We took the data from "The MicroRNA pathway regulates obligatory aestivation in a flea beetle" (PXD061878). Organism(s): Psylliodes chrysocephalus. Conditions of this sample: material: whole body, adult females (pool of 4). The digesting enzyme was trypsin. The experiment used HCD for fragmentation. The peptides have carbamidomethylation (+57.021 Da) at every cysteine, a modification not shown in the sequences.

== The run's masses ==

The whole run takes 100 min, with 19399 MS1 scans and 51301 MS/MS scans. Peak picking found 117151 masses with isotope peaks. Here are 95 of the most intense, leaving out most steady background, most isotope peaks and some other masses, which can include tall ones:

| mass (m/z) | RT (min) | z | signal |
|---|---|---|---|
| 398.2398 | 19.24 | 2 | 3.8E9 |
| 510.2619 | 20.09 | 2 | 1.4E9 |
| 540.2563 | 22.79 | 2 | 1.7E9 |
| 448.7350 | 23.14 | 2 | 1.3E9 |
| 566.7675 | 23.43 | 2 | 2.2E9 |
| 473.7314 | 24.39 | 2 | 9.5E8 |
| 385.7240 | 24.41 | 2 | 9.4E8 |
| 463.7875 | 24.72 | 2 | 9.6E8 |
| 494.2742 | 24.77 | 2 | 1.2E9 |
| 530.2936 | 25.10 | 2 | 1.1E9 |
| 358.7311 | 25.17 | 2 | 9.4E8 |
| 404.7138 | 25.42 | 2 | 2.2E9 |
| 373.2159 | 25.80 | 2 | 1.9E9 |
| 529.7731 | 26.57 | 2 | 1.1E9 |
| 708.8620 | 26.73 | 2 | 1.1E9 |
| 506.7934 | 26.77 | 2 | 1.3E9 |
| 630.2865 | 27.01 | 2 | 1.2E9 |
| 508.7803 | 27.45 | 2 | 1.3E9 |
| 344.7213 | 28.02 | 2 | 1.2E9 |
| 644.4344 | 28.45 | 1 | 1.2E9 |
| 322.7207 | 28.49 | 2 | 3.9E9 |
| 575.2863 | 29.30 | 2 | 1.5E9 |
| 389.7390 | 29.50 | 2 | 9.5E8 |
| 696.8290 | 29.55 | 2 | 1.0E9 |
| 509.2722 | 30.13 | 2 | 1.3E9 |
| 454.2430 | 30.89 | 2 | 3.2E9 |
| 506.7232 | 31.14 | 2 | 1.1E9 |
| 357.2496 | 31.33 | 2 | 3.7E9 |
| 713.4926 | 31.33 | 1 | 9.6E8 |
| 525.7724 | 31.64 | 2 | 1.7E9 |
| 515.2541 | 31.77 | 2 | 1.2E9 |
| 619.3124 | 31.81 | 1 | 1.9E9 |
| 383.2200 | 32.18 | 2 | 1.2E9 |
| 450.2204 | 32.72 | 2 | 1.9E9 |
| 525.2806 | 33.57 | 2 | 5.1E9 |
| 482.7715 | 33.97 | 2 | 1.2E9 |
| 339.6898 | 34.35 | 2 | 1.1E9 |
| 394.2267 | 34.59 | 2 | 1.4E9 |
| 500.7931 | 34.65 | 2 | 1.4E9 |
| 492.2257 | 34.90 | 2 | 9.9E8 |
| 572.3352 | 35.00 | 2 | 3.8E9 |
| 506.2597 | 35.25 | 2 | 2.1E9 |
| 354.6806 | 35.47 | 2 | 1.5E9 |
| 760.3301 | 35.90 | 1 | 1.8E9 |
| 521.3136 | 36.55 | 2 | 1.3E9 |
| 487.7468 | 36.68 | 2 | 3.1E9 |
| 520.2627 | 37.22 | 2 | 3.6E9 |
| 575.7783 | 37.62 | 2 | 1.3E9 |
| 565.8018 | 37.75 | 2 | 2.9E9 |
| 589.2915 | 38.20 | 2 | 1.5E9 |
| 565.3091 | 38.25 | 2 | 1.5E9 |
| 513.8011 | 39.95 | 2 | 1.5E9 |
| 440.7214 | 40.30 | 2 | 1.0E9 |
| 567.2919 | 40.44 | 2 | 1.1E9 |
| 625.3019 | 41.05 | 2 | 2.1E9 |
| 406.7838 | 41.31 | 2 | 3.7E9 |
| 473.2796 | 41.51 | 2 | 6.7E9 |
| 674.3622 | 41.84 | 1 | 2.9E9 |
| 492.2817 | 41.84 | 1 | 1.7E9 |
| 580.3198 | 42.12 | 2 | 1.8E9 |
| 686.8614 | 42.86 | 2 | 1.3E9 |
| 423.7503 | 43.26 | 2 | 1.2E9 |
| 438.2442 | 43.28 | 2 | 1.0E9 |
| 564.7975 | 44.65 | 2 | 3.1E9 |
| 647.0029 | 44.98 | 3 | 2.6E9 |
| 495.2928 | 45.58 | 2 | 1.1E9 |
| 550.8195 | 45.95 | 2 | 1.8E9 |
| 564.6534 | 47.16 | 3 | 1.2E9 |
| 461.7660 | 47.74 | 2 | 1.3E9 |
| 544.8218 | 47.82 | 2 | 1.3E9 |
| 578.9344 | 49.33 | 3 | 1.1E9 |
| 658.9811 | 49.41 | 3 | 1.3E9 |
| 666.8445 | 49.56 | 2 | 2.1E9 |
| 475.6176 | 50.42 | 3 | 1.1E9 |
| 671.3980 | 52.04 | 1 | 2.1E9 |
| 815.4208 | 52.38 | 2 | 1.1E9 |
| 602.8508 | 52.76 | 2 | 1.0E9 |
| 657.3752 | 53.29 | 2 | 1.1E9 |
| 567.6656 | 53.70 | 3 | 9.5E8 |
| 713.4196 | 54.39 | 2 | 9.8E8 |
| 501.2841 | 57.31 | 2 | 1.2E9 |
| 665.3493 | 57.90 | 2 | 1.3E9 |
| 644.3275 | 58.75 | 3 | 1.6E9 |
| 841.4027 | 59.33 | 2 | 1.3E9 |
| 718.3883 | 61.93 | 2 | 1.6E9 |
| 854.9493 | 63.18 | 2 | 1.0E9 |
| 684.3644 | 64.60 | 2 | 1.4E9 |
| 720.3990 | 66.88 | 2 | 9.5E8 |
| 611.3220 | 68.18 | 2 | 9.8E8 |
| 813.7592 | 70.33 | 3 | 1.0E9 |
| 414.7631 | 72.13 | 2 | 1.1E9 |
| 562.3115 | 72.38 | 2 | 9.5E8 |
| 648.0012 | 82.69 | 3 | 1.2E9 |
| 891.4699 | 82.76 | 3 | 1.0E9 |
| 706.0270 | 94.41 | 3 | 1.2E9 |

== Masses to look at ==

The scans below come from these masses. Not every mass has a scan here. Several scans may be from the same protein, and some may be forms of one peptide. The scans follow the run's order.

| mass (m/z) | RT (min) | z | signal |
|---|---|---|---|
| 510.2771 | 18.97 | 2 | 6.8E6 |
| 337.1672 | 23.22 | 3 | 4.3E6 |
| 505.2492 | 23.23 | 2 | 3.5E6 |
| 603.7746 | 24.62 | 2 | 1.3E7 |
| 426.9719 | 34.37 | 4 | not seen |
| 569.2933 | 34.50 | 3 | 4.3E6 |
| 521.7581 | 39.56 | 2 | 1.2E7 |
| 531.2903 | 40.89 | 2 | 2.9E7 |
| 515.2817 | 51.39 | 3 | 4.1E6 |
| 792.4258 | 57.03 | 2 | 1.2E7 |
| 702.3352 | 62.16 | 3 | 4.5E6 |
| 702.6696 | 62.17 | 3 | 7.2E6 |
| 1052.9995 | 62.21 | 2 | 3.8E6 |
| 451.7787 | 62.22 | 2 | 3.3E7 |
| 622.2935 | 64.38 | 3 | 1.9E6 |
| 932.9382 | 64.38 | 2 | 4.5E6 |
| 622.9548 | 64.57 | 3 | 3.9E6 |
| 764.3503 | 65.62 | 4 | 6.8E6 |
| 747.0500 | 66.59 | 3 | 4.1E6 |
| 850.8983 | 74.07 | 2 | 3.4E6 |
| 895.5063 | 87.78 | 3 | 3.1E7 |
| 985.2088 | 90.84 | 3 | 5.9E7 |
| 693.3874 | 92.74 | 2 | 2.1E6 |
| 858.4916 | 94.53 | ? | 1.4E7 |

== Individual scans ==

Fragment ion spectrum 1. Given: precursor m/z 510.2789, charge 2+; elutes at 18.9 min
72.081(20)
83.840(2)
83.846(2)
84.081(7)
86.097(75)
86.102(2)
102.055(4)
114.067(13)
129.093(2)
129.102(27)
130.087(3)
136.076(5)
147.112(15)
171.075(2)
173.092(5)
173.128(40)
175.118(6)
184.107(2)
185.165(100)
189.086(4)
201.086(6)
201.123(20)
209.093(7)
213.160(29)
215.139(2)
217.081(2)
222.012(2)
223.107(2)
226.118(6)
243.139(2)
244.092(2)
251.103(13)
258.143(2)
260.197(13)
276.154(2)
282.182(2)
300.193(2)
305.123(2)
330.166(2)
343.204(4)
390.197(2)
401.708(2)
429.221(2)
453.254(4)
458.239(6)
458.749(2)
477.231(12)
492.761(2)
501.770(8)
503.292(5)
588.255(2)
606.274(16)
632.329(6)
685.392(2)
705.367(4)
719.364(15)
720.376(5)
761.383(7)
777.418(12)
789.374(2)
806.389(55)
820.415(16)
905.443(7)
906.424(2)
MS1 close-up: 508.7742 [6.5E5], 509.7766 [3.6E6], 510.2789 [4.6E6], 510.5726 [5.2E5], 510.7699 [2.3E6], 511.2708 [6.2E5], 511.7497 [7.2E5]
Leading candidate: LVSIESNEK with an M+1 precursor
Estimated confidence: almost certain, 99%
From: C-type lectin domain-containing protein (PSYICH_LOCUS13351, A0A9P0D7W0)
Fragment assignments:
72.081(20) = V immonium
83.840(2) = ?
83.846(2) = ?
84.081(7) = K-NH3 immonium
86.097(75) = L/I immonium
86.102(2) = ?
102.055(4) = E immonium
114.067(13) = ?
129.093(2) = ?
129.102(27) = y1-H2O
130.087(3) = y1-NH3
136.076(5) = ?
147.112(15) = y1
171.075(2) = ?
173.092(5) = ?
173.128(40) = internal SI-CO
175.118(6) = ?
184.107(2) = ?
185.165(100) = a2
189.086(4) = internal ES-CO
201.086(6) = ?
201.123(20) = internal SI
209.093(7) = ?
213.160(29) = b2
215.139(2) = ?
217.081(2) = internal ES
222.012(2) = ?
223.107(2) = ?
226.118(6) = ?
243.139(2) = ?
244.092(2) = internal NE
251.103(13) = ?
258.143(2) = y2-H2O
260.197(13) = ?
276.154(2) = y2
282.182(2) = b3-H2O
300.193(2) = b3
305.123(2) = ?
330.166(2) = internal SIE
343.204(4) = ?
390.197(2) = y3
401.708(2) = ?
429.221(2) = ?
453.254(4) = ?
458.239(6) = ?
458.749(2) = ?
477.231(12) = y4
492.761(2) = ?
501.770(8) = ?
503.292(5) = ?
588.255(2) = y5-H2O
606.274(16) = y5
632.329(6) = ?
685.392(2) = ?
705.367(4) = ?
719.364(15) = y6
720.376(5) = ?
761.383(7) = ?
777.418(12) = ?
789.374(2) = y7-NH3
806.389(55) = y7
820.415(16) = ?
905.443(7) = ?
906.424(2) = ?

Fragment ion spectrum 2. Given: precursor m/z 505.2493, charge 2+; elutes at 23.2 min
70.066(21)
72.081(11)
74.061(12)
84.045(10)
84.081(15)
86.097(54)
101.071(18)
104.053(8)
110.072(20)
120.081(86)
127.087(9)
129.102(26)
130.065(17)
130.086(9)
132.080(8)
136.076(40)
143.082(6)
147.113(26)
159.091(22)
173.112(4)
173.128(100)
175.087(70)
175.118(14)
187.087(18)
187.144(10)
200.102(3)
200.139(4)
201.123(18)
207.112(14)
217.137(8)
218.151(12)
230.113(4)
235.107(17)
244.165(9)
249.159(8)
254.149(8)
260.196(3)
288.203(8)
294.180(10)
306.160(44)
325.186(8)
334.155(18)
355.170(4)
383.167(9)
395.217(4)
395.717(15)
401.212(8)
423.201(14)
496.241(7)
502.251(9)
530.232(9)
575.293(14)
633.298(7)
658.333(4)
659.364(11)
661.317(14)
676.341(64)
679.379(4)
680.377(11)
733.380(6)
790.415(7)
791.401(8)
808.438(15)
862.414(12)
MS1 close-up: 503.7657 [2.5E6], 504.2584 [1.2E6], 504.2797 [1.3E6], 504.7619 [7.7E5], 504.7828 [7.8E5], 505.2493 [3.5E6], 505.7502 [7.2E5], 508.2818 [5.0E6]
Leading candidate: FWTSGHFK
Estimated confidence: almost certain, 99%
From: C-type lectin domain-containing protein (PSYICH_LOCUS13351, A0A9P0D7W0)
Fragment assignments:
70.066(21) = ?
72.081(11) = ?
74.061(12) = T immonium
84.045(10) = ?
84.081(15) = K-NH3 immonium
86.097(54) = ?
101.071(18) = ?
104.053(8) = ?
110.072(20) = H immonium
120.081(86) = F immonium
127.087(9) = ?
129.102(26) = y1-H2O
130.065(17) = ?
130.086(9) = y1-NH3
132.080(8) = ?
136.076(40) = ?
143.082(6) = ?
147.113(26) = y1
159.091(22) = W immonium
173.112(4) = ?
173.128(100) = ?
175.087(70) = ?
175.118(14) = ?
187.087(18) = ?
187.144(10) = ?
200.102(3) = ?
200.139(4) = ?
201.123(18) = ?
207.112(14) = ?
217.137(8) = ?
218.151(12) = ?
230.113(4) = ?
235.107(17) = ?
244.165(9) = ?
249.159(8) = ?
254.149(8) = ?
260.196(3) = ?
288.203(8) = ?
294.180(10) = y2
306.160(44) = a2
325.186(8) = ?
334.155(18) = b2
355.170(4) = ?
383.167(9) = internal TSGH
395.217(4) = ?
395.717(15) = ?
401.212(8) = ?
423.201(14) = y7-NH3++
496.241(7) = prec-H2O++
502.251(9) = ?
530.232(9) = ?
575.293(14) = y5
633.298(7) = ?
658.333(4) = y6-H2O
659.364(11) = ?
661.317(14) = ?
676.341(64) = y6
679.379(4) = ?
680.377(11) = ?
733.380(6) = ?
790.415(7) = ?
791.401(8) = ?
808.438(15) = ?
862.414(12) = y7

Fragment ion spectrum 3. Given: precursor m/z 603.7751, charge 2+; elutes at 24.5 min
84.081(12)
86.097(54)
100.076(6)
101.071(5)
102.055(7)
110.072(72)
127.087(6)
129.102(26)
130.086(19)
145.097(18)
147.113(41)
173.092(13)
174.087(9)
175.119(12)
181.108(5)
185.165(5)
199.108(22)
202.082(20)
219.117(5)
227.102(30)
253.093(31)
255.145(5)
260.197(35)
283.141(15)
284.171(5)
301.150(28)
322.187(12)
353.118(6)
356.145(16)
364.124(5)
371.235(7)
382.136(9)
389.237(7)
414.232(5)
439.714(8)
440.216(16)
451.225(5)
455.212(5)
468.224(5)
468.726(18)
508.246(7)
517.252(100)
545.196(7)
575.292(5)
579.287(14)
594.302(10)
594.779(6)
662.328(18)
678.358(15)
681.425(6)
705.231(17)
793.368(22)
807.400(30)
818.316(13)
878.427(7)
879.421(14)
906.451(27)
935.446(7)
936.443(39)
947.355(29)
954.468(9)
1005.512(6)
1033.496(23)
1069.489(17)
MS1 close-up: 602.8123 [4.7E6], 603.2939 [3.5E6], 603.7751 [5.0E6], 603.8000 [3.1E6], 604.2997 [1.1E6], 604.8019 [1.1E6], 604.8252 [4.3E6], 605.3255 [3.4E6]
Leading candidate: HDEYCIEIK
Estimated confidence: almost certain, 99%
From: C-type lectin domain-containing protein (PSYICH_LOCUS13351, A0A9P0D7W0)
Fragment assignments:
84.081(12) = K-NH3 immonium
86.097(54) = L/I immonium
100.076(6) = ?
101.071(5) = ?
102.055(7) = E immonium
110.072(72) = H immonium
127.087(6) = ?
129.102(26) = y1-H2O
130.086(19) = y1-NH3
145.097(18) = ?
147.113(41) = y1
173.092(13) = ?
174.087(9) = ?
175.119(12) = ?
181.108(5) = ?
185.165(5) = ?
199.108(22) = ?
202.082(20) = ?
219.117(5) = ?
227.102(30) = ?
253.093(31) = b2
255.145(5) = ?
260.197(35) = y2
283.141(15) = ?
284.171(5) = ?
301.150(28) = ?
322.187(12) = ?
353.118(6) = b5++
356.145(16) = ?
364.124(5) = b3-H2O
371.235(7) = ?
382.136(9) = b3
389.237(7) = y3
414.232(5) = ?
439.714(8) = ?
440.216(16) = ?
451.225(5) = ?
455.212(5) = ?
468.224(5) = ?
468.726(18) = y7-H2O++
508.246(7) = ?
517.252(100) = ?
545.196(7) = b4
575.292(5) = ?
579.287(14) = ?
594.302(10) = ?
594.779(6) = ?
662.328(18) = ?
678.358(15) = ?
681.425(6) = ?
705.231(17) = b5
793.368(22) = ?
807.400(30) = y6-H2O
818.316(13) = b6
878.427(7) = ?
879.421(14) = ?
906.451(27) = ?
935.446(7) = ?
936.443(39) = y7-H2O
947.355(29) = b7
954.468(9) = y7
1005.512(6) = ?
1033.496(23) = ?
1069.489(17) = y8

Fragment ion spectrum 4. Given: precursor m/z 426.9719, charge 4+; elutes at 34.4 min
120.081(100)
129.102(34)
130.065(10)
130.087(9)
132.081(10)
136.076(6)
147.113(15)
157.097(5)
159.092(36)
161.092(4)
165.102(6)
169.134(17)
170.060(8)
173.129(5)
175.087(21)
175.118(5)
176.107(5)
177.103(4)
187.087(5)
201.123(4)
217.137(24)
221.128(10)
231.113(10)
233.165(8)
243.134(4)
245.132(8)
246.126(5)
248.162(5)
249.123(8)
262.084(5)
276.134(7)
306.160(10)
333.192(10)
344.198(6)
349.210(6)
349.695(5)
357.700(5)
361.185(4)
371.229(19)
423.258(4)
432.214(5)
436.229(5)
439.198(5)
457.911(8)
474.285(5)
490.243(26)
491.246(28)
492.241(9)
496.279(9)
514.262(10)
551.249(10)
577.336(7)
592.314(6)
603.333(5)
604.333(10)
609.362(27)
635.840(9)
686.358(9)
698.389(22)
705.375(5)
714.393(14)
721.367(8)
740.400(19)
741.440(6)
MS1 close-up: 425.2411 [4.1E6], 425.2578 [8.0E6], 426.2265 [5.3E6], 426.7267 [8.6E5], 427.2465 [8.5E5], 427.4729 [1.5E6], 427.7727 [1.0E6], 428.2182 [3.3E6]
Leading candidate: FWTSGHFKPANVWK
Estimated confidence: highly likely, 90%
From: C-type lectin domain-containing protein (PSYICH_LOCUS13351, A0A9P0D7W0)
Fragment assignments:
120.081(100) = F immonium
129.102(34) = y1-H2O
130.065(10) = ?
130.087(9) = y1-NH3
132.081(10) = ?
136.076(6) = ?
147.113(15) = y1
157.097(5) = ?
159.092(36) = W immonium
161.092(4) = ?
165.102(6) = ?
169.134(17) = ?
170.060(8) = ?
173.129(5) = ?
175.087(21) = ?
175.118(5) = ?
176.107(5) = ?
177.103(4) = ?
187.087(5) = ?
201.123(4) = ?
217.137(24) = ?
221.128(10) = ?
231.113(10) = ?
233.165(8) = ?
243.134(4) = ?
245.132(8) = ?
246.126(5) = ?
248.162(5) = ?
249.123(8) = ?
262.084(5) = ?
276.134(7) = ?
306.160(10) = a2
333.192(10) = y2
344.198(6) = ?
349.210(6) = ?
349.695(5) = ?
357.700(5) = y6++
361.185(4) = ?
371.229(19) = ?
423.258(4) = ?
432.214(5) = ?
436.229(5) = ?
439.198(5) = ?
457.911(8) = y12+++
474.285(5) = ?
490.243(26) = ?
491.246(28) = ?
492.241(9) = ?
496.279(9) = ?
514.262(10) = ?
551.249(10) = ?
577.336(7) = ?
592.314(6) = ?
603.333(5) = ?
604.333(10) = ?
609.362(27) = ?
635.840(9) = y11++
686.358(9) = y12++
698.389(22) = ?
705.375(5) = ?
714.393(14) = y6
721.367(8) = ?
740.400(19) = ?
741.440(6) = ?

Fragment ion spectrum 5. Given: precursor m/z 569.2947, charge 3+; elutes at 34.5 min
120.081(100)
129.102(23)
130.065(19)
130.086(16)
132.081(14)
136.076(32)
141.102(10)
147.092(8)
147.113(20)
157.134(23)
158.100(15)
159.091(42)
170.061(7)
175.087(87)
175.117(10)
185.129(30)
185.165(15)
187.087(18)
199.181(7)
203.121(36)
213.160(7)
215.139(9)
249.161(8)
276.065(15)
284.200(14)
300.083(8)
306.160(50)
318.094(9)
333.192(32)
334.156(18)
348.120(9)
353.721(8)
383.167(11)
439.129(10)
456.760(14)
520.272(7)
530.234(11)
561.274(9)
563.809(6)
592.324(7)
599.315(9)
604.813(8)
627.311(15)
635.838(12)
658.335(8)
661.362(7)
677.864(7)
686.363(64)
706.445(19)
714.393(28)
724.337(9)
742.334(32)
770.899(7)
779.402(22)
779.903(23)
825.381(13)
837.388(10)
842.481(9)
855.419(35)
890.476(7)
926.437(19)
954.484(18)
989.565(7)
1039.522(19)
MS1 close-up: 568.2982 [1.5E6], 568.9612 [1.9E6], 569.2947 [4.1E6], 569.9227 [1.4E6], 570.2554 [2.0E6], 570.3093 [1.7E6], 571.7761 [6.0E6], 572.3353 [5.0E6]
Leading candidate: FWTSGHFKPANVWK with an M+1 precursor
Estimated confidence: almost certain, 99%
From: C-type lectin domain-containing protein (PSYICH_LOCUS13351, A0A9P0D7W0)
Fragment assignments:
120.081(100) = F immonium
129.102(23) = y1-H2O
130.065(19) = ?
130.086(16) = y1-NH3
132.081(14) = ?
136.076(32) = ?
141.102(10) = ?
147.092(8) = ?
147.113(20) = y1
157.134(23) = ?
158.100(15) = ?
159.091(42) = W immonium
170.061(7) = ?
175.087(87) = ?
175.117(10) = ?
185.129(30) = ?
185.165(15) = ?
187.087(18) = ?
199.181(7) = ?
203.121(36) = ?
213.160(7) = ?
215.139(9) = ?
249.161(8) = ?
276.065(15) = ?
284.200(14) = ?
300.083(8) = ?
306.160(50) = a2
318.094(9) = ?
333.192(32) = y2
334.156(18) = b2
348.120(9) = ?
353.721(8) = ?
383.167(11) = internal TSGH
439.129(10) = ?
456.760(14) = ?
520.272(7) = ?
530.234(11) = ?
561.274(9) = ?
563.809(6) = y9++
592.324(7) = y10++
599.315(9) = ?
604.813(8) = ?
627.311(15) = ?
635.838(12) = y11++
658.335(8) = ?
661.362(7) = ?
677.864(7) = ?
686.363(64) = y12++
706.445(19) = ?
714.393(28) = y6
724.337(9) = ?
742.334(32) = ?
770.899(7) = ?
779.402(22) = y13++
779.903(23) = y13++ isotope
825.381(13) = ?
837.388(10) = ?
842.481(9) = y7
855.419(35) = ?
890.476(7) = ?
926.437(19) = ?
954.484(18) = ?
989.565(7) = y8
1039.522(19) = ?

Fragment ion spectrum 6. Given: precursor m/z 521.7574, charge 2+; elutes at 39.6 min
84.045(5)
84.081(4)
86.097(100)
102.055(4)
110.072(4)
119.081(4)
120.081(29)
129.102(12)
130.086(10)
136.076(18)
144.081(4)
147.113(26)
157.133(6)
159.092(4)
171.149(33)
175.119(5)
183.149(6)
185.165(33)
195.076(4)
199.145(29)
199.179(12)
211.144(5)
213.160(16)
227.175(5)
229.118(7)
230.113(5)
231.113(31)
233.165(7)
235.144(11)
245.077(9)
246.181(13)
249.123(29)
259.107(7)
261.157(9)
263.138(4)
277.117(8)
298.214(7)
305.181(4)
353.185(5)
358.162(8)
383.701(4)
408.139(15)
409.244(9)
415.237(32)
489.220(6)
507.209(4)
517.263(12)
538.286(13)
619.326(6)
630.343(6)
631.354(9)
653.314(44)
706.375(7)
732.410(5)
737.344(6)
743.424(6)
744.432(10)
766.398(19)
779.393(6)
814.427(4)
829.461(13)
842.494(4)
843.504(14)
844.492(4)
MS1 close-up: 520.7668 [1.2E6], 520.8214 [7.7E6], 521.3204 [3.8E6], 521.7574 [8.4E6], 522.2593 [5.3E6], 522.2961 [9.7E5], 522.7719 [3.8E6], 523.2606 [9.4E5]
Leading candidate: EFIDEYVK
Estimated confidence: almost certain, 99%
From: alpha-glucosidase (PSYICH_LOCUS2102, A0A9P0CI95)
Fragment assignments:
84.045(5) = E-H2O immonium
84.081(4) = K-NH3 immonium
86.097(100) = L/I immonium
102.055(4) = a1
110.072(4) = ?
119.081(4) = ?
120.081(29) = F immonium
129.102(12) = y1-H2O
130.086(10) = y1-NH3
136.076(18) = Y immonium
144.081(4) = ?
147.113(26) = y1
157.133(6) = ?
159.092(4) = ?
171.149(33) = ?
175.119(5) = ?
183.149(6) = ?
185.165(33) = ?
195.076(4) = ?
199.145(29) = ?
199.179(12) = ?
211.144(5) = ?
213.160(16) = ?
227.175(5) = ?
229.118(7) = internal ID
230.113(5) = ?
231.113(31) = ?
233.165(7) = internal FI-CO
235.144(11) = internal YV-CO
245.077(9) = internal DE
246.181(13) = y2
249.123(29) = a2
259.107(7) = b2-H2O
261.157(9) = internal FI
263.138(4) = internal YV
277.117(8) = b2
298.214(7) = ?
305.181(4) = ?
353.185(5) = ?
358.162(8) = internal IDE
383.701(4) = y6++
408.139(15) = internal DEY
409.244(9) = y3
415.237(32) = ?
489.220(6) = ?
507.209(4) = internal DEYV
517.263(12) = ?
538.286(13) = y4
619.326(6) = ?
630.343(6) = ?
631.354(9) = ?
653.314(44) = y5
706.375(7) = ?
732.410(5) = ?
737.344(6) = ?
743.424(6) = ?
744.432(10) = ?
766.398(19) = y6
779.393(6) = ?
814.427(4) = ?
829.461(13) = ?
842.494(4) = ?
843.504(14) = ?
844.492(4) = ?
Looks chimeric with: VVVLLPDGTK, 2+, precursor 520.82. Ions: 199.145: b2, 298.214: b3, 305.181: y3, 517.263: y5, 630.343: y6, 743.424: y7, 842.494: y8

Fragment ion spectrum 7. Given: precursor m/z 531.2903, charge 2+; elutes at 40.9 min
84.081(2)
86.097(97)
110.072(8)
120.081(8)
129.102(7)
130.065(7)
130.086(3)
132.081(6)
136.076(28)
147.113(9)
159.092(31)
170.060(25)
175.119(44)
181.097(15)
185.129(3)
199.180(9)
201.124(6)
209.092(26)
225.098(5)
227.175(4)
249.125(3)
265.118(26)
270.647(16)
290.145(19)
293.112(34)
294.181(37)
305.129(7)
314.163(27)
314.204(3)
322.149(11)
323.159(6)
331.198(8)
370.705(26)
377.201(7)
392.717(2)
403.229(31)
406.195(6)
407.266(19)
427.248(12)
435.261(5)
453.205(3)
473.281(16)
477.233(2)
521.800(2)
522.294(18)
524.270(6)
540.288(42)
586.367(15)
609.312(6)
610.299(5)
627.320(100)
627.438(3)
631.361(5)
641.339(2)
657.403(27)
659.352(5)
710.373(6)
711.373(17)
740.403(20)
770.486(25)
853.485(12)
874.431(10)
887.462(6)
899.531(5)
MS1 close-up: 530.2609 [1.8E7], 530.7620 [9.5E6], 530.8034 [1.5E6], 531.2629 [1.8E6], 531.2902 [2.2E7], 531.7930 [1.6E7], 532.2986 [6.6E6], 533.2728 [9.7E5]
Leading candidate: (pyro)-QPLLSHLDR
Estimated confidence: almost certain, 99%
From: CLIC N-terminal domain-containing protein (PSYICH_LOCUS9145, A0A9P0CY72)
Fragment assignments:
84.081(2) = ?
86.097(97) = L/I immonium
110.072(8) = H immonium
120.081(8) = ?
129.102(7) = ?
130.065(7) = ?
130.086(3) = ?
132.081(6) = ?
136.076(28) = ?
147.113(9) = ?
159.092(31) = ?
170.060(25) = ?
175.119(44) = y1
181.097(15) = a2
185.129(3) = ?
199.180(9) = internal LL-CO
201.124(6) = internal LS
209.092(26) = b2
225.098(5) = internal SH
227.175(4) = internal LL
249.125(3) = ?
265.118(26) = ?
270.647(16) = y4++
290.145(19) = y2
293.112(34) = ?
294.181(37) = a3
305.129(7) = ?
314.163(27) = y5++
314.204(3) = ?
322.149(11) = ?
323.159(6) = ?
331.198(8) = ?
370.705(26) = y6++
377.201(7) = ?
392.717(2) = ?
403.229(31) = y3
406.195(6) = ?
407.266(19) = a4
427.248(12) = y7++
435.261(5) = b4
453.205(3) = ?
473.281(16) = ?
477.233(2) = ?
521.800(2) = ?
522.294(18) = b5
524.270(6) = ?
540.288(42) = y4
586.367(15) = ?
609.312(6) = y5-H2O
610.299(5) = y5-NH3
627.320(100) = y5
627.438(3) = ?
631.361(5) = ?
641.339(2) = b6-H2O
657.403(27) = ?
659.352(5) = b6
710.373(6) = ?
711.373(17) = ?
740.403(20) = y6
770.486(25) = ?
853.485(12) = y7
874.431(10) = ?
887.462(6) = b8
899.531(5) = ?
Looks chimeric with: YEIAIGLQR, 2+, precursor 531.80. Ions: 293.112: b2, 406.195: b3, 473.281: y4, 477.233: b4, 586.367: y5, 657.403: y6, 770.486: y7, 899.531: y8

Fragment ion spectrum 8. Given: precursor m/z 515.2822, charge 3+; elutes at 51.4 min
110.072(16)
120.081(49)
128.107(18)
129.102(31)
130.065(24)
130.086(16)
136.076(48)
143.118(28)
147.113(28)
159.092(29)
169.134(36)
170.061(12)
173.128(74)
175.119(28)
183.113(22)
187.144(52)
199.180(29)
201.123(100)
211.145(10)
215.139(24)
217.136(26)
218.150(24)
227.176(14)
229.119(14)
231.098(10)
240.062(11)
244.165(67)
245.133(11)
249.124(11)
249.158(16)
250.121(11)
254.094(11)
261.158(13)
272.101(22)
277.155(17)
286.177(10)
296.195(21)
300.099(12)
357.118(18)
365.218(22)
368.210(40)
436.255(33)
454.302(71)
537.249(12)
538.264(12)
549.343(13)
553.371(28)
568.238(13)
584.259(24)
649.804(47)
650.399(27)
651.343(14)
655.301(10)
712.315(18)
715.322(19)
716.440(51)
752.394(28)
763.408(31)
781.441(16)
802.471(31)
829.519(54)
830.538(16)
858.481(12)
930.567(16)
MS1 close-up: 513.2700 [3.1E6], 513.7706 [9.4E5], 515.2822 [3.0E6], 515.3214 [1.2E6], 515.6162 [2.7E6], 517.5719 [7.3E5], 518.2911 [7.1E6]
Leading candidate: ILGHDNIMTIAFAK
Estimated confidence: almost certain, 99%
From: Uncharacterized protein (PSYICH_LOCUS10991, A0A9P0D336)
Fragment assignments:
110.072(16) = H immonium
120.081(49) = F immonium
128.107(18) = ?
129.102(31) = y1-H2O
130.065(24) = ?
130.086(16) = y1-NH3
136.076(48) = ?
143.118(28) = ?
147.113(28) = y1
159.092(29) = ?
169.134(36) = ?
170.061(12) = ?
173.128(74) = ?
175.119(28) = ?
183.113(22) = y3++
187.144(52) = ?
199.180(29) = a2
201.123(100) = y2-NH3
211.145(10) = ?
215.139(24) = ?
217.136(26) = ?
218.150(24) = y2
227.176(14) = b2
229.119(14) = ?
231.098(10) = ?
240.062(11) = ?
244.165(67) = ?
245.133(11) = ?
249.124(11) = ?
249.158(16) = ?
250.121(11) = ?
254.094(11) = ?
261.158(13) = ?
272.101(22) = ?
277.155(17) = ?
286.177(10) = internal TIA
296.195(21) = ?
300.099(12) = ?
357.118(18) = ?
365.218(22) = y3
368.210(40) = ?
436.255(33) = y4
454.302(71) = ?
537.249(12) = ?
538.264(12) = ?
549.343(13) = y5
553.371(28) = ?
568.238(13) = ?
584.259(24) = ?
649.804(47) = ?
650.399(27) = ?
651.343(14) = ?
655.301(10) = ?
712.315(18) = ?
715.322(19) = ?
716.440(51) = ?
752.394(28) = ?
763.408(31) = b7
781.441(16) = y7
802.471(31) = ?
829.519(54) = ?
830.538(16) = ?
858.481(12) = ?
930.567(16) = ?
Looks chimeric with: VTLYVPLPK, 2+, precursor 515.32. Ions: 244.165: y2, 454.302: y4, 553.371: y5, 829.519: y7, 930.567: y8

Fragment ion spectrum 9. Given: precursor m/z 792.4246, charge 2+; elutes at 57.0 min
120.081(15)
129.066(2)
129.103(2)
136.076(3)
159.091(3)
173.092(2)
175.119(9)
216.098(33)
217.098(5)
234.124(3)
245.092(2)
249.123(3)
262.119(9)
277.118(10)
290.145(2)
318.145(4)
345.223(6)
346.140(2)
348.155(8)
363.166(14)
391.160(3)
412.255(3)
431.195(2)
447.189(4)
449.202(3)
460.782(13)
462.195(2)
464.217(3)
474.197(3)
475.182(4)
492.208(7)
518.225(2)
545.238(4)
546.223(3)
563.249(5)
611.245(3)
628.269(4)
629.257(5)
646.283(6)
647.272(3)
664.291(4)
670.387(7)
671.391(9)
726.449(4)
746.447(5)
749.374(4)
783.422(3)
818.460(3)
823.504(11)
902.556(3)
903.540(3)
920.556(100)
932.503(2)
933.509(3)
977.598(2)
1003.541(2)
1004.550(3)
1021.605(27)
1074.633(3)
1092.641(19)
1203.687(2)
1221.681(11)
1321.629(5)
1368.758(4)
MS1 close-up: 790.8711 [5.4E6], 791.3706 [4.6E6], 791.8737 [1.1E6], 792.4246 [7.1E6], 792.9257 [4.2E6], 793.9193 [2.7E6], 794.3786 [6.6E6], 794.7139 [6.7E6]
Leading candidate: TNFEATPPPILIDR
Estimated confidence: almost certain, 99%
From: CLIC N-terminal domain-containing protein (PSYICH_LOCUS9145, A0A9P0CY72)
Fragment assignments:
120.081(15) = F immonium
129.066(2) = ?
129.103(2) = ?
136.076(3) = ?
159.091(3) = ?
173.092(2) = internal AT
175.119(9) = y1
216.098(33) = b2
217.098(5) = ?
234.124(3) = internal NF-CO
245.092(2) = ?
249.123(3) = internal FE-CO
262.119(9) = internal NF
277.118(10) = internal FE
290.145(2) = y2
318.145(4) = ?
345.223(6) = ?
346.140(2) = b3-NH3
348.155(8) = internal FEA
363.166(14) = b3
391.160(3) = internal NFE
412.255(3) = y7++
431.195(2) = ?
447.189(4) = ?
449.202(3) = internal FEAT
460.782(13) = y8++
462.195(2) = internal NFEA
464.217(3) = a4
474.197(3) = b4-H2O
475.182(4) = b4-NH3
492.208(7) = b4
518.225(2) = ?
545.238(4) = b5-H2O
546.223(3) = b5-NH3
563.249(5) = b5
611.245(3) = ?
628.269(4) = ?
629.257(5) = ?
646.283(6) = b6-H2O
647.272(3) = b6-NH3
664.291(4) = b6
670.387(7) = ?
671.391(9) = ?
726.449(4) = y6
746.447(5) = ?
749.374(4) = ?
783.422(3) = prec-H2O++
818.460(3) = ?
823.504(11) = y7
902.556(3) = ?
903.540(3) = ?
920.556(100) = y8
932.503(2) = ?
933.509(3) = ?
977.598(2) = ?
1003.541(2) = ?
1004.550(3) = ?
1021.605(27) = y9
1074.633(3) = y10-H2O
1092.641(19) = y10
1203.687(2) = ?
1221.681(11) = y11
1321.629(5) = ?
1368.758(4) = y12

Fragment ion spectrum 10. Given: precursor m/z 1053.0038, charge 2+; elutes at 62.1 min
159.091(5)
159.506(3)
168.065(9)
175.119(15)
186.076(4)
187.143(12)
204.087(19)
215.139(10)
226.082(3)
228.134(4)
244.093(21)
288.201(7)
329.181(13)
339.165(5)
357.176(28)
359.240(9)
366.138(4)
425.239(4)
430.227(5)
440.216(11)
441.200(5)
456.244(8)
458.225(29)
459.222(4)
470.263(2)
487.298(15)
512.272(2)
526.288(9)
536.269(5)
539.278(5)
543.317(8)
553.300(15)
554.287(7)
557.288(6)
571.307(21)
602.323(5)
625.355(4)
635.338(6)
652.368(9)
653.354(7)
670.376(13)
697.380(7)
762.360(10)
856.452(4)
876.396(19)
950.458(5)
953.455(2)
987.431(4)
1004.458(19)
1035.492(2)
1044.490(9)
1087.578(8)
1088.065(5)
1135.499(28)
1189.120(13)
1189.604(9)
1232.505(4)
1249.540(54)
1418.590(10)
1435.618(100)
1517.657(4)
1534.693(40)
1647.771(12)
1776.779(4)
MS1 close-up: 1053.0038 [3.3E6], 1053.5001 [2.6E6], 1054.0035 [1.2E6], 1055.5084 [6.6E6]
Leading candidate: TLNELVWNMQNCDQALR
Estimated confidence: almost certain, 99%
From: C-type lectin domain-containing protein (PSYICH_LOCUS13351, A0A9P0D7W0)
Fragment assignments:
159.091(5) = W immonium
159.506(3) = ?
168.065(9) = ?
175.119(15) = y1
186.076(4) = ?
187.143(12) = a2
204.087(19) = ?
215.139(10) = b2
226.082(3) = internal NE-H2O
228.134(4) = internal LN
244.093(21) = internal NE
288.201(7) = y2
329.181(13) = b3
339.165(5) = internal LNE-H2O
357.176(28) = internal LNE
359.240(9) = y3
366.138(4) = ?
425.239(4) = ?
430.227(5) = a4
440.216(11) = b4-H2O
441.200(5) = b4-NH3
456.244(8) = internal NELV
458.225(29) = b4
459.222(4) = ?
470.263(2) = internal LNEL
487.298(15) = y4
512.272(2) = ?
526.288(9) = ?
536.269(5) = ?
539.278(5) = ?
543.317(8) = a5
553.300(15) = b5-H2O
554.287(7) = b5-NH3
557.288(6) = ?
571.307(21) = b5
602.323(5) = y5
625.355(4) = ?
635.338(6) = ?
652.368(9) = b6-H2O
653.354(7) = b6-NH3
670.376(13) = b6
697.380(7) = ?
762.360(10) = y6
856.452(4) = b7
876.396(19) = y7
950.458(5) = ?
953.455(2) = ?
987.431(4) = y8-NH3
1004.458(19) = y8
1035.492(2) = ?
1044.490(9) = prec-NH3++
1087.578(8) = ?
1088.065(5) = ?
1135.499(28) = y9
1189.120(13) = ?
1189.604(9) = ?
1232.505(4) = y10-NH3
1249.540(54) = y10
1418.590(10) = y11-NH3
1435.618(100) = y11
1517.657(4) = y12-NH3
1534.693(40) = y12
1647.771(12) = y13
1776.779(4) = ?

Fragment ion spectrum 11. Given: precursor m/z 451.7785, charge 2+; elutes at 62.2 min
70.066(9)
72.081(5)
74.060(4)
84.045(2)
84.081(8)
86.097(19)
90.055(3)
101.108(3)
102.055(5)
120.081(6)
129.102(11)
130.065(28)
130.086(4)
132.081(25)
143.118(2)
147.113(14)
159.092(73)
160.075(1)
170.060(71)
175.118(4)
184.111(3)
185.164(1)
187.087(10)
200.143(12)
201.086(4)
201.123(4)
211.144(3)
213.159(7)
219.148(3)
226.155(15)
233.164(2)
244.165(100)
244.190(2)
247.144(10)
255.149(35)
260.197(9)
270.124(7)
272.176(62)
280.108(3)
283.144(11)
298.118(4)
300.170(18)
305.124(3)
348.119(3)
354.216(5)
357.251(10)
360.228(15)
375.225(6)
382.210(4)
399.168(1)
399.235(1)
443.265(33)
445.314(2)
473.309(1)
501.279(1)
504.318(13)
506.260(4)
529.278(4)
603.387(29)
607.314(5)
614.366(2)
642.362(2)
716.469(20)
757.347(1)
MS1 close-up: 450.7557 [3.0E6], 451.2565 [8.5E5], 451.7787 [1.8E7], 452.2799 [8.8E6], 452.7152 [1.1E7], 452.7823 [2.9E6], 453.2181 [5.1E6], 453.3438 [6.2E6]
Leading candidate: WLVFLPK
Estimated confidence: almost certain, 99%
From: alpha-glucosidase (PSYICH_LOCUS2102, A0A9P0CI95)
Fragment assignments:
70.066(9) = P immonium
72.081(5) = V immonium
74.060(4) = ?
84.045(2) = ?
84.081(8) = K-NH3 immonium
86.097(19) = L/I immonium
90.055(3) = ?
101.108(3) = K immonium
102.055(5) = ?
120.081(6) = F immonium
129.102(11) = y1-H2O
130.065(28) = ?
130.086(4) = y1-NH3
132.081(25) = ?
143.118(2) = ?
147.113(14) = y1
159.092(73) = W immonium
160.075(1) = ?
170.060(71) = ?
175.118(4) = ?
184.111(3) = ?
185.164(1) = internal LV-CO
187.087(10) = ?
200.143(12) = ?
201.086(4) = ?
201.123(4) = ?
211.144(3) = internal LP
213.159(7) = internal LV
219.148(3) = internal VF-CO
226.155(15) = y2-H2O
233.164(2) = ?
244.165(100) = y2
244.190(2) = ?
247.144(10) = internal VF
255.149(35) = ?
260.197(9) = ?
270.124(7) = ?
272.176(62) = a2
280.108(3) = ?
283.144(11) = ?
298.118(4) = ?
300.170(18) = b2
305.124(3) = ?
348.119(3) = ?
354.216(5) = ?
357.251(10) = y3
360.228(15) = internal LVF
375.225(6) = ?
382.210(4) = ?
399.168(1) = ?
399.235(1) = b3
443.265(33) = prec-NH3++
445.314(2) = ?
473.309(1) = internal LVFL
501.279(1) = ?
504.318(13) = y4
506.260(4) = ?
529.278(4) = ?
603.387(29) = y5
607.314(5) = ?
614.366(2) = ?
642.362(2) = ?
716.469(20) = y6
757.347(1) = ?

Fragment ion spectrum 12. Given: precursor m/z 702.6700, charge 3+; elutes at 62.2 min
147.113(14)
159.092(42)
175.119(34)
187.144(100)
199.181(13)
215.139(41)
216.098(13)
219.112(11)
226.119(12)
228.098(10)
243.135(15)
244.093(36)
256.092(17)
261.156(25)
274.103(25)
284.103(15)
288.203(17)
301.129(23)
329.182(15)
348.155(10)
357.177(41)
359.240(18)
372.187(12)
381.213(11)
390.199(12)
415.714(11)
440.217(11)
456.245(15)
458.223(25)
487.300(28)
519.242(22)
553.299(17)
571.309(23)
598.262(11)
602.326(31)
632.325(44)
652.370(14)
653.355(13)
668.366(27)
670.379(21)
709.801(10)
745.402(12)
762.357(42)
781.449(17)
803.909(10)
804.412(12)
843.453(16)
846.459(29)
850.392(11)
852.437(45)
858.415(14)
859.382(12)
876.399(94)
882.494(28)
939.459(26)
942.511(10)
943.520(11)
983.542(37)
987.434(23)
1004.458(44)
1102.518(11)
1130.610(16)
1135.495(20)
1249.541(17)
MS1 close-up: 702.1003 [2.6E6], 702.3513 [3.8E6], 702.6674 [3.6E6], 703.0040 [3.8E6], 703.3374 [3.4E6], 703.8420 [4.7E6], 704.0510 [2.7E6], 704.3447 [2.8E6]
Leading candidate: TLNELVWNMQNCDQALR with an M+1 precursor
Estimated confidence: almost certain, 99%
From: C-type lectin domain-containing protein (PSYICH_LOCUS13351, A0A9P0D7W0)
Fragment assignments:
147.113(14) = ?
159.092(42) = W immonium
175.119(34) = y1
187.144(100) = a2
199.181(13) = ?
215.139(41) = b2
216.098(13) = internal NE-CO
219.112(11) = ?
226.119(12) = ?
228.098(10) = ?
243.135(15) = internal EL
244.093(36) = internal NE
256.092(17) = ?
261.156(25) = ?
274.103(25) = ?
284.103(15) = ?
288.203(17) = y2
301.129(23) = internal WN
329.182(15) = b3
348.155(10) = ?
357.177(41) = internal LNE
359.240(18) = y3
372.187(12) = ?
381.213(11) = ?
390.199(12) = ?
415.714(11) = ?
440.217(11) = b4-H2O
456.245(15) = internal NELV
458.223(25) = b4
487.300(28) = y4
519.242(22) = ?
553.299(17) = b5-H2O
571.309(23) = b5
598.262(11) = ?
602.326(31) = y5
632.325(44) = ?
652.370(14) = b6-H2O
653.355(13) = b6-NH3
668.366(27) = ?
670.379(21) = b6
709.801(10) = y11-NH3++
745.402(12) = ?
762.357(42) = y6
781.449(17) = ?
803.909(10) = ?
804.412(12) = ?
843.453(16) = ?
846.459(29) = ?
850.392(11) = ?
852.437(45) = ?
858.415(14) = ?
859.382(12) = ?
876.399(94) = y7
882.494(28) = ?
939.459(26) = ?
942.511(10) = ?
943.520(11) = ?
983.542(37) = ?
987.434(23) = y8-NH3
1004.458(44) = y8
1102.518(11) = ?
1130.610(16) = ?
1135.495(20) = y9
1249.541(17) = y10

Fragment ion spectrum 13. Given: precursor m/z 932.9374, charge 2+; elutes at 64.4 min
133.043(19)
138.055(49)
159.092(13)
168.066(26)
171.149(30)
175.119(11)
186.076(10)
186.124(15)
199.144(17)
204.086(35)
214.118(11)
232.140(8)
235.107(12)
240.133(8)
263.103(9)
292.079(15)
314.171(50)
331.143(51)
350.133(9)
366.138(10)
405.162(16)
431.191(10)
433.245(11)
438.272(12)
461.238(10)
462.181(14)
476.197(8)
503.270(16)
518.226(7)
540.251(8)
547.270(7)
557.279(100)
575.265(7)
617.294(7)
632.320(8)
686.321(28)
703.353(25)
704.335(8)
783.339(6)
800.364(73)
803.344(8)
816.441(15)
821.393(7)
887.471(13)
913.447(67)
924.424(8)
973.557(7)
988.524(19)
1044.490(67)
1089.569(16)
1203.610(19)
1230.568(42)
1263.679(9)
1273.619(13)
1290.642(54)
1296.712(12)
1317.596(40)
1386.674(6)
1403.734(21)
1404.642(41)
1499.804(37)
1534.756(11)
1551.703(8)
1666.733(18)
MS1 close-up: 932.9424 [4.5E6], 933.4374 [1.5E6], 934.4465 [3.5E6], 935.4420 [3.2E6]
Leading candidate: VVDFSSWMINEPNNGR
Estimated confidence: almost certain, 99%
From: C-type lectin domain-containing protein (PSYICH_LOCUS13351, A0A9P0D7W0)
Fragment assignments:
133.043(19) = ?
138.055(49) = ?
159.092(13) = W immonium
168.066(26) = ?
171.149(30) = a2
175.119(11) = y1
186.076(10) = ?
186.124(15) = ?
199.144(17) = b2
204.086(35) = ?
214.118(11) = ?
232.140(8) = y2
235.107(12) = internal FS
240.133(8) = ?
263.103(9) = internal DF
292.079(15) = ?
314.171(50) = b3
331.143(51) = ?
350.133(9) = internal DFS
366.138(10) = ?
405.162(16) = internal SWM
431.191(10) = ?
433.245(11) = a4
438.272(12) = ?
461.238(10) = b4
462.181(14) = ?
476.197(8) = ?
503.270(16) = ?
518.226(7) = ?
540.251(8) = y5-NH3
547.270(7) = ?
557.279(100) = y5
575.265(7) = ?
617.294(7) = b6-H2O
632.320(8) = ?
686.321(28) = y6
703.353(25) = ?
704.335(8) = ?
783.339(6) = y7-NH3
800.364(73) = y7
803.344(8) = ?
816.441(15) = ?
821.393(7) = ?
887.471(13) = ?
913.447(67) = y8
924.424(8) = prec-NH3++
973.557(7) = ?
988.524(19) = ?
1044.490(67) = y9
1089.569(16) = ?
1203.610(19) = ?
1230.568(42) = y10
1263.679(9) = ?
1273.619(13) = ?
1290.642(54) = ?
1296.712(12) = ?
1317.596(40) = y11
1386.674(6) = ?
1403.734(21) = ?
1404.642(41) = y12
1499.804(37) = ?
1534.756(11) = ?
1551.703(8) = y13
1666.733(18) = y14

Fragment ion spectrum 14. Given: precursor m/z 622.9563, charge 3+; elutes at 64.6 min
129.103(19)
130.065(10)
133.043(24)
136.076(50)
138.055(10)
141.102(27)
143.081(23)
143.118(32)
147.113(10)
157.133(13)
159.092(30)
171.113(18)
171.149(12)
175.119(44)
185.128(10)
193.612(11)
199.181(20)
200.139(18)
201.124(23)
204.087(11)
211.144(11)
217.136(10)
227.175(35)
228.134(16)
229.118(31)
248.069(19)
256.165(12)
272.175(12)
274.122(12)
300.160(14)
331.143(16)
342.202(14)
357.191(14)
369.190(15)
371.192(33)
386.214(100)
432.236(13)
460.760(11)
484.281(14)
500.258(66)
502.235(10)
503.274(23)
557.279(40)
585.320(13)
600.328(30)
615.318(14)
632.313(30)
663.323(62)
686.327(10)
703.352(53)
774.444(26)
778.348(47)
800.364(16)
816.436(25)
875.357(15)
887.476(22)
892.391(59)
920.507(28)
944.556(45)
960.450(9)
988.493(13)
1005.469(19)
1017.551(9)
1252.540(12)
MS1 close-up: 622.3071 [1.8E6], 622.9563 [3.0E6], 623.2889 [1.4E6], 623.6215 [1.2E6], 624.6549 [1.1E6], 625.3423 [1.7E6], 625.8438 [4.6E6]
Leading candidate: VVDFSSWMINEPNNGR with an M+2 precursor
Estimated confidence: about even, 45%
Lower-ranked matches: VVDFSSWMIN(deam)EPNNGR with an M+1 precursor (less likely, 20%)
Either deamidation, or the instrument picked a heavier isotope.
From: C-type lectin domain-containing protein (PSYICH_LOCUS13351, A0A9P0D7W0), if the peptide is right
Fragment assignments (first sequence):
129.103(19) = ?
130.065(10) = ?
133.043(24) = ?
136.076(50) = ?
138.055(10) = ?
141.102(27) = ?
143.081(23) = ?
143.118(32) = ?
147.113(10) = ?
157.133(13) = ?
159.092(30) = W immonium
171.113(18) = ?
171.149(12) = a2
175.119(44) = y1
185.128(10) = ?
193.612(11) = ?
199.181(20) = ?
200.139(18) = ?
201.124(23) = ?
204.087(11) = ?
211.144(11) = ?
217.136(10) = ?
227.175(35) = ?
228.134(16) = ?
229.118(31) = ?
248.069(19) = ?
256.165(12) = ?
272.175(12) = ?
274.122(12) = ?
300.160(14) = ?
331.143(16) = ?
342.202(14) = ?
357.191(14) = ?
369.190(15) = ?
371.192(33) = ?
386.214(100) = ?
432.236(13) = ?
460.760(11) = ?
484.281(14) = ?
500.258(66) = ?
502.235(10) = ?
503.274(23) = ?
557.279(40) = y5
585.320(13) = ?
600.328(30) = ?
615.318(14) = ?
632.313(30) = ?
663.323(62) = ?
686.327(10) = y6
703.352(53) = ?
774.444(26) = ?
778.348(47) = ?
800.364(16) = y7
816.436(25) = ?
875.357(15) = ?
887.476(22) = ?
892.391(59) = ?
920.507(28) = ?
944.556(45) = ?
960.450(9) = ?
988.493(13) = ?
1005.469(19) = ?
1017.551(9) = ?
1252.540(12) = ?

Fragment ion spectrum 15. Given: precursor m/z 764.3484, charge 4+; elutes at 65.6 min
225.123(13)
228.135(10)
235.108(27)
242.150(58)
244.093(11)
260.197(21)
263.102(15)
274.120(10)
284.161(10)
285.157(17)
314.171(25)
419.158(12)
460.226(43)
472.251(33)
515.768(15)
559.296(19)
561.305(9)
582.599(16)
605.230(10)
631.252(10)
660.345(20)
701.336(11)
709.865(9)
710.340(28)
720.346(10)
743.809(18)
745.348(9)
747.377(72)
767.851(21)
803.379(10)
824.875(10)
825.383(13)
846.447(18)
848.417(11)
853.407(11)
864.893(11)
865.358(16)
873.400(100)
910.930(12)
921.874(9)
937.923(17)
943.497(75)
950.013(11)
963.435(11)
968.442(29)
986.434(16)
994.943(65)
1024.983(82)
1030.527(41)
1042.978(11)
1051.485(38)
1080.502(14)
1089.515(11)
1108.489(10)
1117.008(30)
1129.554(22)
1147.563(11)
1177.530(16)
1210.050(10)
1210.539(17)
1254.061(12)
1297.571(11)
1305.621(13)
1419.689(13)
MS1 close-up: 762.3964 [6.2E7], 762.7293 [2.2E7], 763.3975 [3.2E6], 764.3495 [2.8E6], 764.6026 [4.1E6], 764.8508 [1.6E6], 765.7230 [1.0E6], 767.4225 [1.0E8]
Leading candidate: VVDFSSWMINEPNN(deam)GRHDEYCIEIK with an M+1 precursor
Estimated confidence: less likely, 30%
From: C-type lectin domain-containing protein (PSYICH_LOCUS13351, A0A9P0D7W0), if the peptide is right
Fragment assignments:
225.123(13) = ?
228.135(10) = ?
235.108(27) = ?
242.150(58) = ?
244.093(11) = ?
260.197(21) = y2
263.102(15) = ?
274.120(10) = ?
284.161(10) = ?
285.157(17) = ?
314.171(25) = b3
419.158(12) = ?
460.226(43) = ?
472.251(33) = ?
515.768(15) = ?
559.296(19) = ?
561.305(9) = ?
582.599(16) = y14+++
605.230(10) = ?
631.252(10) = ?
660.345(20) = ?
701.336(11) = ?
709.865(9) = ?
710.340(28) = y11++
720.346(10) = ?
743.809(18) = ?
745.348(9) = ?
747.377(72) = ?
767.851(21) = y12++
803.379(10) = b7-H2O
824.875(10) = y13++
825.383(13) = y13++ isotope
846.447(18) = ?
848.417(11) = ?
853.407(11) = ?
864.893(11) = y14-NH3++
865.358(16) = ?
873.400(100) = y14++
910.930(12) = ?
921.874(9) = ?
937.923(17) = y15++
943.497(75) = ?
950.013(11) = ?
963.435(11) = ?
968.442(29) = ?
986.434(16) = y16-NH3++
994.943(65) = y16++
1024.983(82) = ?
1030.527(41) = ?
1042.978(11) = y17-NH3++
1051.485(38) = y17++
1080.502(14) = ?
1089.515(11) = ?
1108.489(10) = y18-NH3++
1117.008(30) = y18++
1129.554(22) = ?
1147.563(11) = ?
1177.530(16) = ?
1210.050(10) = y19++
1210.539(17) = ?
1254.061(12) = ?
1297.571(11) = ?
1305.621(13) = ?
1419.689(13) = ?

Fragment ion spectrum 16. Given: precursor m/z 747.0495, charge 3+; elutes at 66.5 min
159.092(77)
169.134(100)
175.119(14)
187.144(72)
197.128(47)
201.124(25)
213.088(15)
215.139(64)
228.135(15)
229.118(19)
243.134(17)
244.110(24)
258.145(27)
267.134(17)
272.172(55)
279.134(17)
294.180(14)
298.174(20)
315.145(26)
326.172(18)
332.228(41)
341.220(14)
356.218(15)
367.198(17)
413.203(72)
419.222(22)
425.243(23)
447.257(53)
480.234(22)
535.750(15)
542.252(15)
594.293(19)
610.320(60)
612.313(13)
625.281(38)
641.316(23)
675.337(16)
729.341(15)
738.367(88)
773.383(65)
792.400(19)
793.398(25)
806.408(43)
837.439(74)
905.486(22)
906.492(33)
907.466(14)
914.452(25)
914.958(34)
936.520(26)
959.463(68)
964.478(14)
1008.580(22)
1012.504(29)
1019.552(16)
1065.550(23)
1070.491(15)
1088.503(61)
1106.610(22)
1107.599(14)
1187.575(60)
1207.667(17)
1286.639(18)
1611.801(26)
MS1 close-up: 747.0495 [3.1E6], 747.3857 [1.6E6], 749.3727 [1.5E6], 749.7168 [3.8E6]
Leading candidate: no confident match

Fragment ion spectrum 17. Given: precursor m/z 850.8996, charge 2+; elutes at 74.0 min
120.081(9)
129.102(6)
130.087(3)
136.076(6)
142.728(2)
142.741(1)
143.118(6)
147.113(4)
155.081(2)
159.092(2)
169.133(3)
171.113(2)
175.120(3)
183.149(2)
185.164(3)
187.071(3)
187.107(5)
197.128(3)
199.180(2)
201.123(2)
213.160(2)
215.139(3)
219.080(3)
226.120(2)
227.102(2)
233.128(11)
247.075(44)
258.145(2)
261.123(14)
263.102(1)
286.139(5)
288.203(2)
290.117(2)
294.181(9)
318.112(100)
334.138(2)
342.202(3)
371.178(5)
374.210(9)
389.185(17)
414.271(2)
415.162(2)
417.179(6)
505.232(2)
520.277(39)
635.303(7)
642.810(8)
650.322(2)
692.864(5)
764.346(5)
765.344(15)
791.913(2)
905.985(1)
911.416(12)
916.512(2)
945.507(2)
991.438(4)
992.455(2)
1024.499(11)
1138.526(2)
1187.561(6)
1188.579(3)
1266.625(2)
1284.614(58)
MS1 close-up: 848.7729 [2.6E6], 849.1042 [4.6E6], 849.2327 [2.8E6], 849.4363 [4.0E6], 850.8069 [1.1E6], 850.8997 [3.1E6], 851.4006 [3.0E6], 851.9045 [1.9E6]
Leading candidate: MDAVPYLFEDPEFK
Estimated confidence: almost certain, 99%
From: alpha-glucosidase (PSYICH_LOCUS2102, A0A9P0CI95)
Fragment assignments:
120.081(9) = F immonium
129.102(6) = y1-H2O
130.087(3) = y1-NH3
136.076(6) = Y immonium
142.728(2) = ?
142.741(1) = ?
143.118(6) = internal AV-CO
147.113(4) = y1
155.081(2) = ?
159.092(2) = ?
169.133(3) = internal VP-CO
171.113(2) = internal AV
175.120(3) = ?
183.149(2) = ?
185.164(3) = ?
187.071(3) = internal DA
187.107(5) = ?
197.128(3) = internal VP
199.180(2) = ?
201.123(2) = ?
213.160(2) = ?
215.139(3) = ?
219.080(3) = a2
226.120(2) = ?
227.102(2) = internal PE
233.128(11) = internal PY-CO
247.075(44) = b2
258.145(2) = ?
261.123(14) = internal PY
263.102(1) = ?
286.139(5) = internal DAV
288.203(2) = ?
290.117(2) = a3
294.181(9) = y2
318.112(100) = b3
334.138(2) = ?
342.202(3) = ?
371.178(5) = ?
374.210(9) = internal PYL
389.185(17) = a4
414.271(2) = ?
415.162(2) = ?
417.179(6) = b4
505.232(2) = internal LFED
520.277(39) = y4
635.303(7) = y5
642.810(8) = y10++
650.322(2) = internal PYLFE
692.864(5) = ?
764.346(5) = y6
765.344(15) = internal PYLFED
791.913(2) = ?
905.985(1) = ?
911.416(12) = y7
916.512(2) = ?
945.507(2) = ?
991.438(4) = ?
992.455(2) = ?
1024.499(11) = y8
1138.526(2) = ?
1187.561(6) = y9
1188.579(3) = ?
1266.625(2) = ?
1284.614(58) = y10

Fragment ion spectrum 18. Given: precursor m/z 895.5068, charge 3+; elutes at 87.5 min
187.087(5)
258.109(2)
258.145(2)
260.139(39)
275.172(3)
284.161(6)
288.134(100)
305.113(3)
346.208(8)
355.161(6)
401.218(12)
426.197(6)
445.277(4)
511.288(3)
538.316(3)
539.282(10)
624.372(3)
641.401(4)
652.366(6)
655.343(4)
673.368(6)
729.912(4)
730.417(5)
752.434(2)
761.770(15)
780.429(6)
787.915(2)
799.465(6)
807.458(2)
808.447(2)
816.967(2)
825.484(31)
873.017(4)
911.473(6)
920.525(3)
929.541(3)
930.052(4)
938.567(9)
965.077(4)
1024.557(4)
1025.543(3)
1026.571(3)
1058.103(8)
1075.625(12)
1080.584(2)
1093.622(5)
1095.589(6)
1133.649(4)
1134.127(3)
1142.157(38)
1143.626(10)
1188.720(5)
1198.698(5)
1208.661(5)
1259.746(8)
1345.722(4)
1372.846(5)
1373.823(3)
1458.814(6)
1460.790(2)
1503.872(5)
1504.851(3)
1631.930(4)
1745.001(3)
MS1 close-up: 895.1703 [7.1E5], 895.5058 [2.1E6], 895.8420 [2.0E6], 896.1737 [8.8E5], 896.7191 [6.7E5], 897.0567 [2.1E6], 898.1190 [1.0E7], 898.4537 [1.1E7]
Leading candidate: none found
Seems to contain ions of: TWLPAGEALLQMIAIHLPSPVVAQK, 3+, precursor 895.17. Ions: 275.172: y2, 288.134: b2, 346.208: y3, 401.218: b3, 445.277: y4, 641.401: y6, 825.484: y8, 938.567: y9, 1075.625: y10, 1259.746: y12, 1503.872: y14, 1631.930: y15

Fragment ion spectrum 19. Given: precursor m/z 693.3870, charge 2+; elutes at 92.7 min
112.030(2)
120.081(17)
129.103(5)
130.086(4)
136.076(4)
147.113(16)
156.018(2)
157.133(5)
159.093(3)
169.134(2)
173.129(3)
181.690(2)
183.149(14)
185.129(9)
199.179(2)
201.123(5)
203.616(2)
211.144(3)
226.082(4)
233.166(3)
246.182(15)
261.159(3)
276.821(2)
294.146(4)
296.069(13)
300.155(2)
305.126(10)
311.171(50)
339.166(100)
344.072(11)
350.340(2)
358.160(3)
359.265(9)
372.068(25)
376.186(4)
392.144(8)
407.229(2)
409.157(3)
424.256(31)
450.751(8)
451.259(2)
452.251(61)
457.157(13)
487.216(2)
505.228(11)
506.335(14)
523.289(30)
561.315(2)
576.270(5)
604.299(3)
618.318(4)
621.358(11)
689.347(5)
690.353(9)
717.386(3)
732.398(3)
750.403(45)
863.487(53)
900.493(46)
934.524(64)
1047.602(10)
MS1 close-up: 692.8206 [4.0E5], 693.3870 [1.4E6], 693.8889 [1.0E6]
Leading candidate: (pyro)-QNLLAIEDFLVK
Estimated confidence: almost certain, 99%
From: Uncharacterized protein (PSYICH_LOCUS10991, A0A9P0D336)
Fragment assignments:
112.030(2) = ?
120.081(17) = F immonium
129.103(5) = y1-H2O
130.086(4) = y1-NH3
136.076(4) = ?
147.113(16) = y1
156.018(2) = ?
157.133(5) = internal LA-CO
159.093(3) = ?
169.134(2) = ?
173.129(3) = ?
181.690(2) = ?
183.149(14) = ?
185.129(9) = internal LA
199.179(2) = ?
201.123(5) = ?
203.616(2) = ?
211.144(3) = ?
226.082(4) = b2
233.166(3) = internal FL-CO
246.182(15) = y2
261.159(3) = internal FL
276.821(2) = ?
294.146(4) = ?
296.069(13) = ?
300.155(2) = ?
305.126(10) = ?
311.171(50) = a3
339.166(100) = b3
344.072(11) = ?
350.340(2) = ?
358.160(3) = internal IED
359.265(9) = y3
372.068(25) = ?
376.186(4) = internal DFL
392.144(8) = internal EDF
407.229(2) = ?
409.157(3) = ?
424.256(31) = a4
450.751(8) = ?
451.259(2) = ?
452.251(61) = b4
457.157(13) = ?
487.216(2) = ?
505.228(11) = internal IEDF
506.335(14) = y4
523.289(30) = b5
561.315(2) = ?
576.270(5) = ?
604.299(3) = ?
618.318(4) = ?
621.358(11) = y5
689.347(5) = ?
690.353(9) = ?
717.386(3) = ?
732.398(3) = y6-H2O
750.403(45) = y6
863.487(53) = y7
900.493(46) = ?
934.524(64) = y8
1047.602(10) = y9

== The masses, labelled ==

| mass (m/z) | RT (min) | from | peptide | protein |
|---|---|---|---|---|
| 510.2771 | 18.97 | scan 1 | LVSIESNEK with an M+1 precursor | C-type lectin domain-containing protein (A0A9P0D7W0) |
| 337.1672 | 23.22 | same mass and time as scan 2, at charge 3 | FWTSGHFK | C-type lectin domain-containing protein (A0A9P0D7W0) |
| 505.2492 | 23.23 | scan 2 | FWTSGHFK | C-type lectin domain-containing protein (A0A9P0D7W0) |
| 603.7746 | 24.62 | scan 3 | HDEYCIEIK | C-type lectin domain-containing protein (A0A9P0D7W0) |
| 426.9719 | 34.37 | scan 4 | FWTSGHFKPANVWK | C-type lectin domain-containing protein (A0A9P0D7W0) |
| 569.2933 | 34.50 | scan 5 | FWTSGHFKPANVWK with an M+1 precursor | C-type lectin domain-containing protein (A0A9P0D7W0) |
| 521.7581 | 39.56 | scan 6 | EFIDEYVK | alpha-glucosidase (A0A9P0CI95) |
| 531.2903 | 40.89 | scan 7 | (pyro)-QPLLSHLDR | CLIC N-terminal domain-containing protein (A0A9P0CY72) |
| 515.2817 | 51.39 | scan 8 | ILGHDNIMTIAFAK | Uncharacterized protein (A0A9P0D336) |
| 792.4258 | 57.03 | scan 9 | TNFEATPPPILIDR | CLIC N-terminal domain-containing protein (A0A9P0CY72) |
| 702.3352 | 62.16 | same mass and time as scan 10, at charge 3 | TLNELVWNMQNCDQALR | C-type lectin domain-containing protein (A0A9P0D7W0) |
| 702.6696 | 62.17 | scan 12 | TLNELVWNMQNCDQALR with an M+1 precursor | C-type lectin domain-containing protein (A0A9P0D7W0) |
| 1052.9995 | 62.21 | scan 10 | TLNELVWNMQNCDQALR | C-type lectin domain-containing protein (A0A9P0D7W0) |
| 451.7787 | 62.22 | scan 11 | WLVFLPK | alpha-glucosidase (A0A9P0CI95) |
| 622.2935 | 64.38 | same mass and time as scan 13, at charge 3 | VVDFSSWMINEPNNGR | C-type lectin domain-containing protein (A0A9P0D7W0) |
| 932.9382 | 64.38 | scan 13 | VVDFSSWMINEPNNGR | C-type lectin domain-containing protein (A0A9P0D7W0) |
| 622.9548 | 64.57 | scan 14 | VVDFSSWMINEPNNGR with an M+2 precursor (only a guess) | C-type lectin domain-containing protein (A0A9P0D7W0), if the peptide is right |
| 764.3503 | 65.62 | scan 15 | VVDFSSWMINEPNN(deam)GRHDEYCIEIK with an M+1 precursor (only a guess) | C-type lectin domain-containing protein (A0A9P0D7W0), if the peptide is right |
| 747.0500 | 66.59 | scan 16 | unknown | - |
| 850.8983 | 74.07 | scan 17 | MDAVPYLFEDPEFK | alpha-glucosidase (A0A9P0CI95) |
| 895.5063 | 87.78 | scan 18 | unknown | - |
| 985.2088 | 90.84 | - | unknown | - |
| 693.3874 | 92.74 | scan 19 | (pyro)-QNLLAIEDFLVK | Uncharacterized protein (A0A9P0D336) |
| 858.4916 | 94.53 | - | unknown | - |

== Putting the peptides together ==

- Scans 1, 2, 3, 4, 5, 10, 12 and 13: 6 peptides of C-type lectin domain-containing protein (PSYICH_LOCUS13351, A0A9P0D7W0). These scans cover residues 127-143, 199-207, 223-236 and 242-266 of its 301 residues. Scans 14 and 15 may belong here too.
- Scans 6, 11 and 17: 3 peptides of alpha-glucosidase (PSYICH_LOCUS2102, A0A9P0CI95). These scans cover residues 229-242, 281-288 and 351-357 of its 597 residues.
- Scans 7 and 9: 2 peptides of CLIC N-terminal domain-containing protein (PSYICH_LOCUS9145, A0A9P0CY72). These scans cover residues 76-89 and 148-156 of its 263 residues.
- Scans 8 and 19: 2 peptides of Uncharacterized protein (PSYICH_LOCUS10991, A0A9P0D336). These scans cover residues 719-732 and 896-907 of its 1016 residues.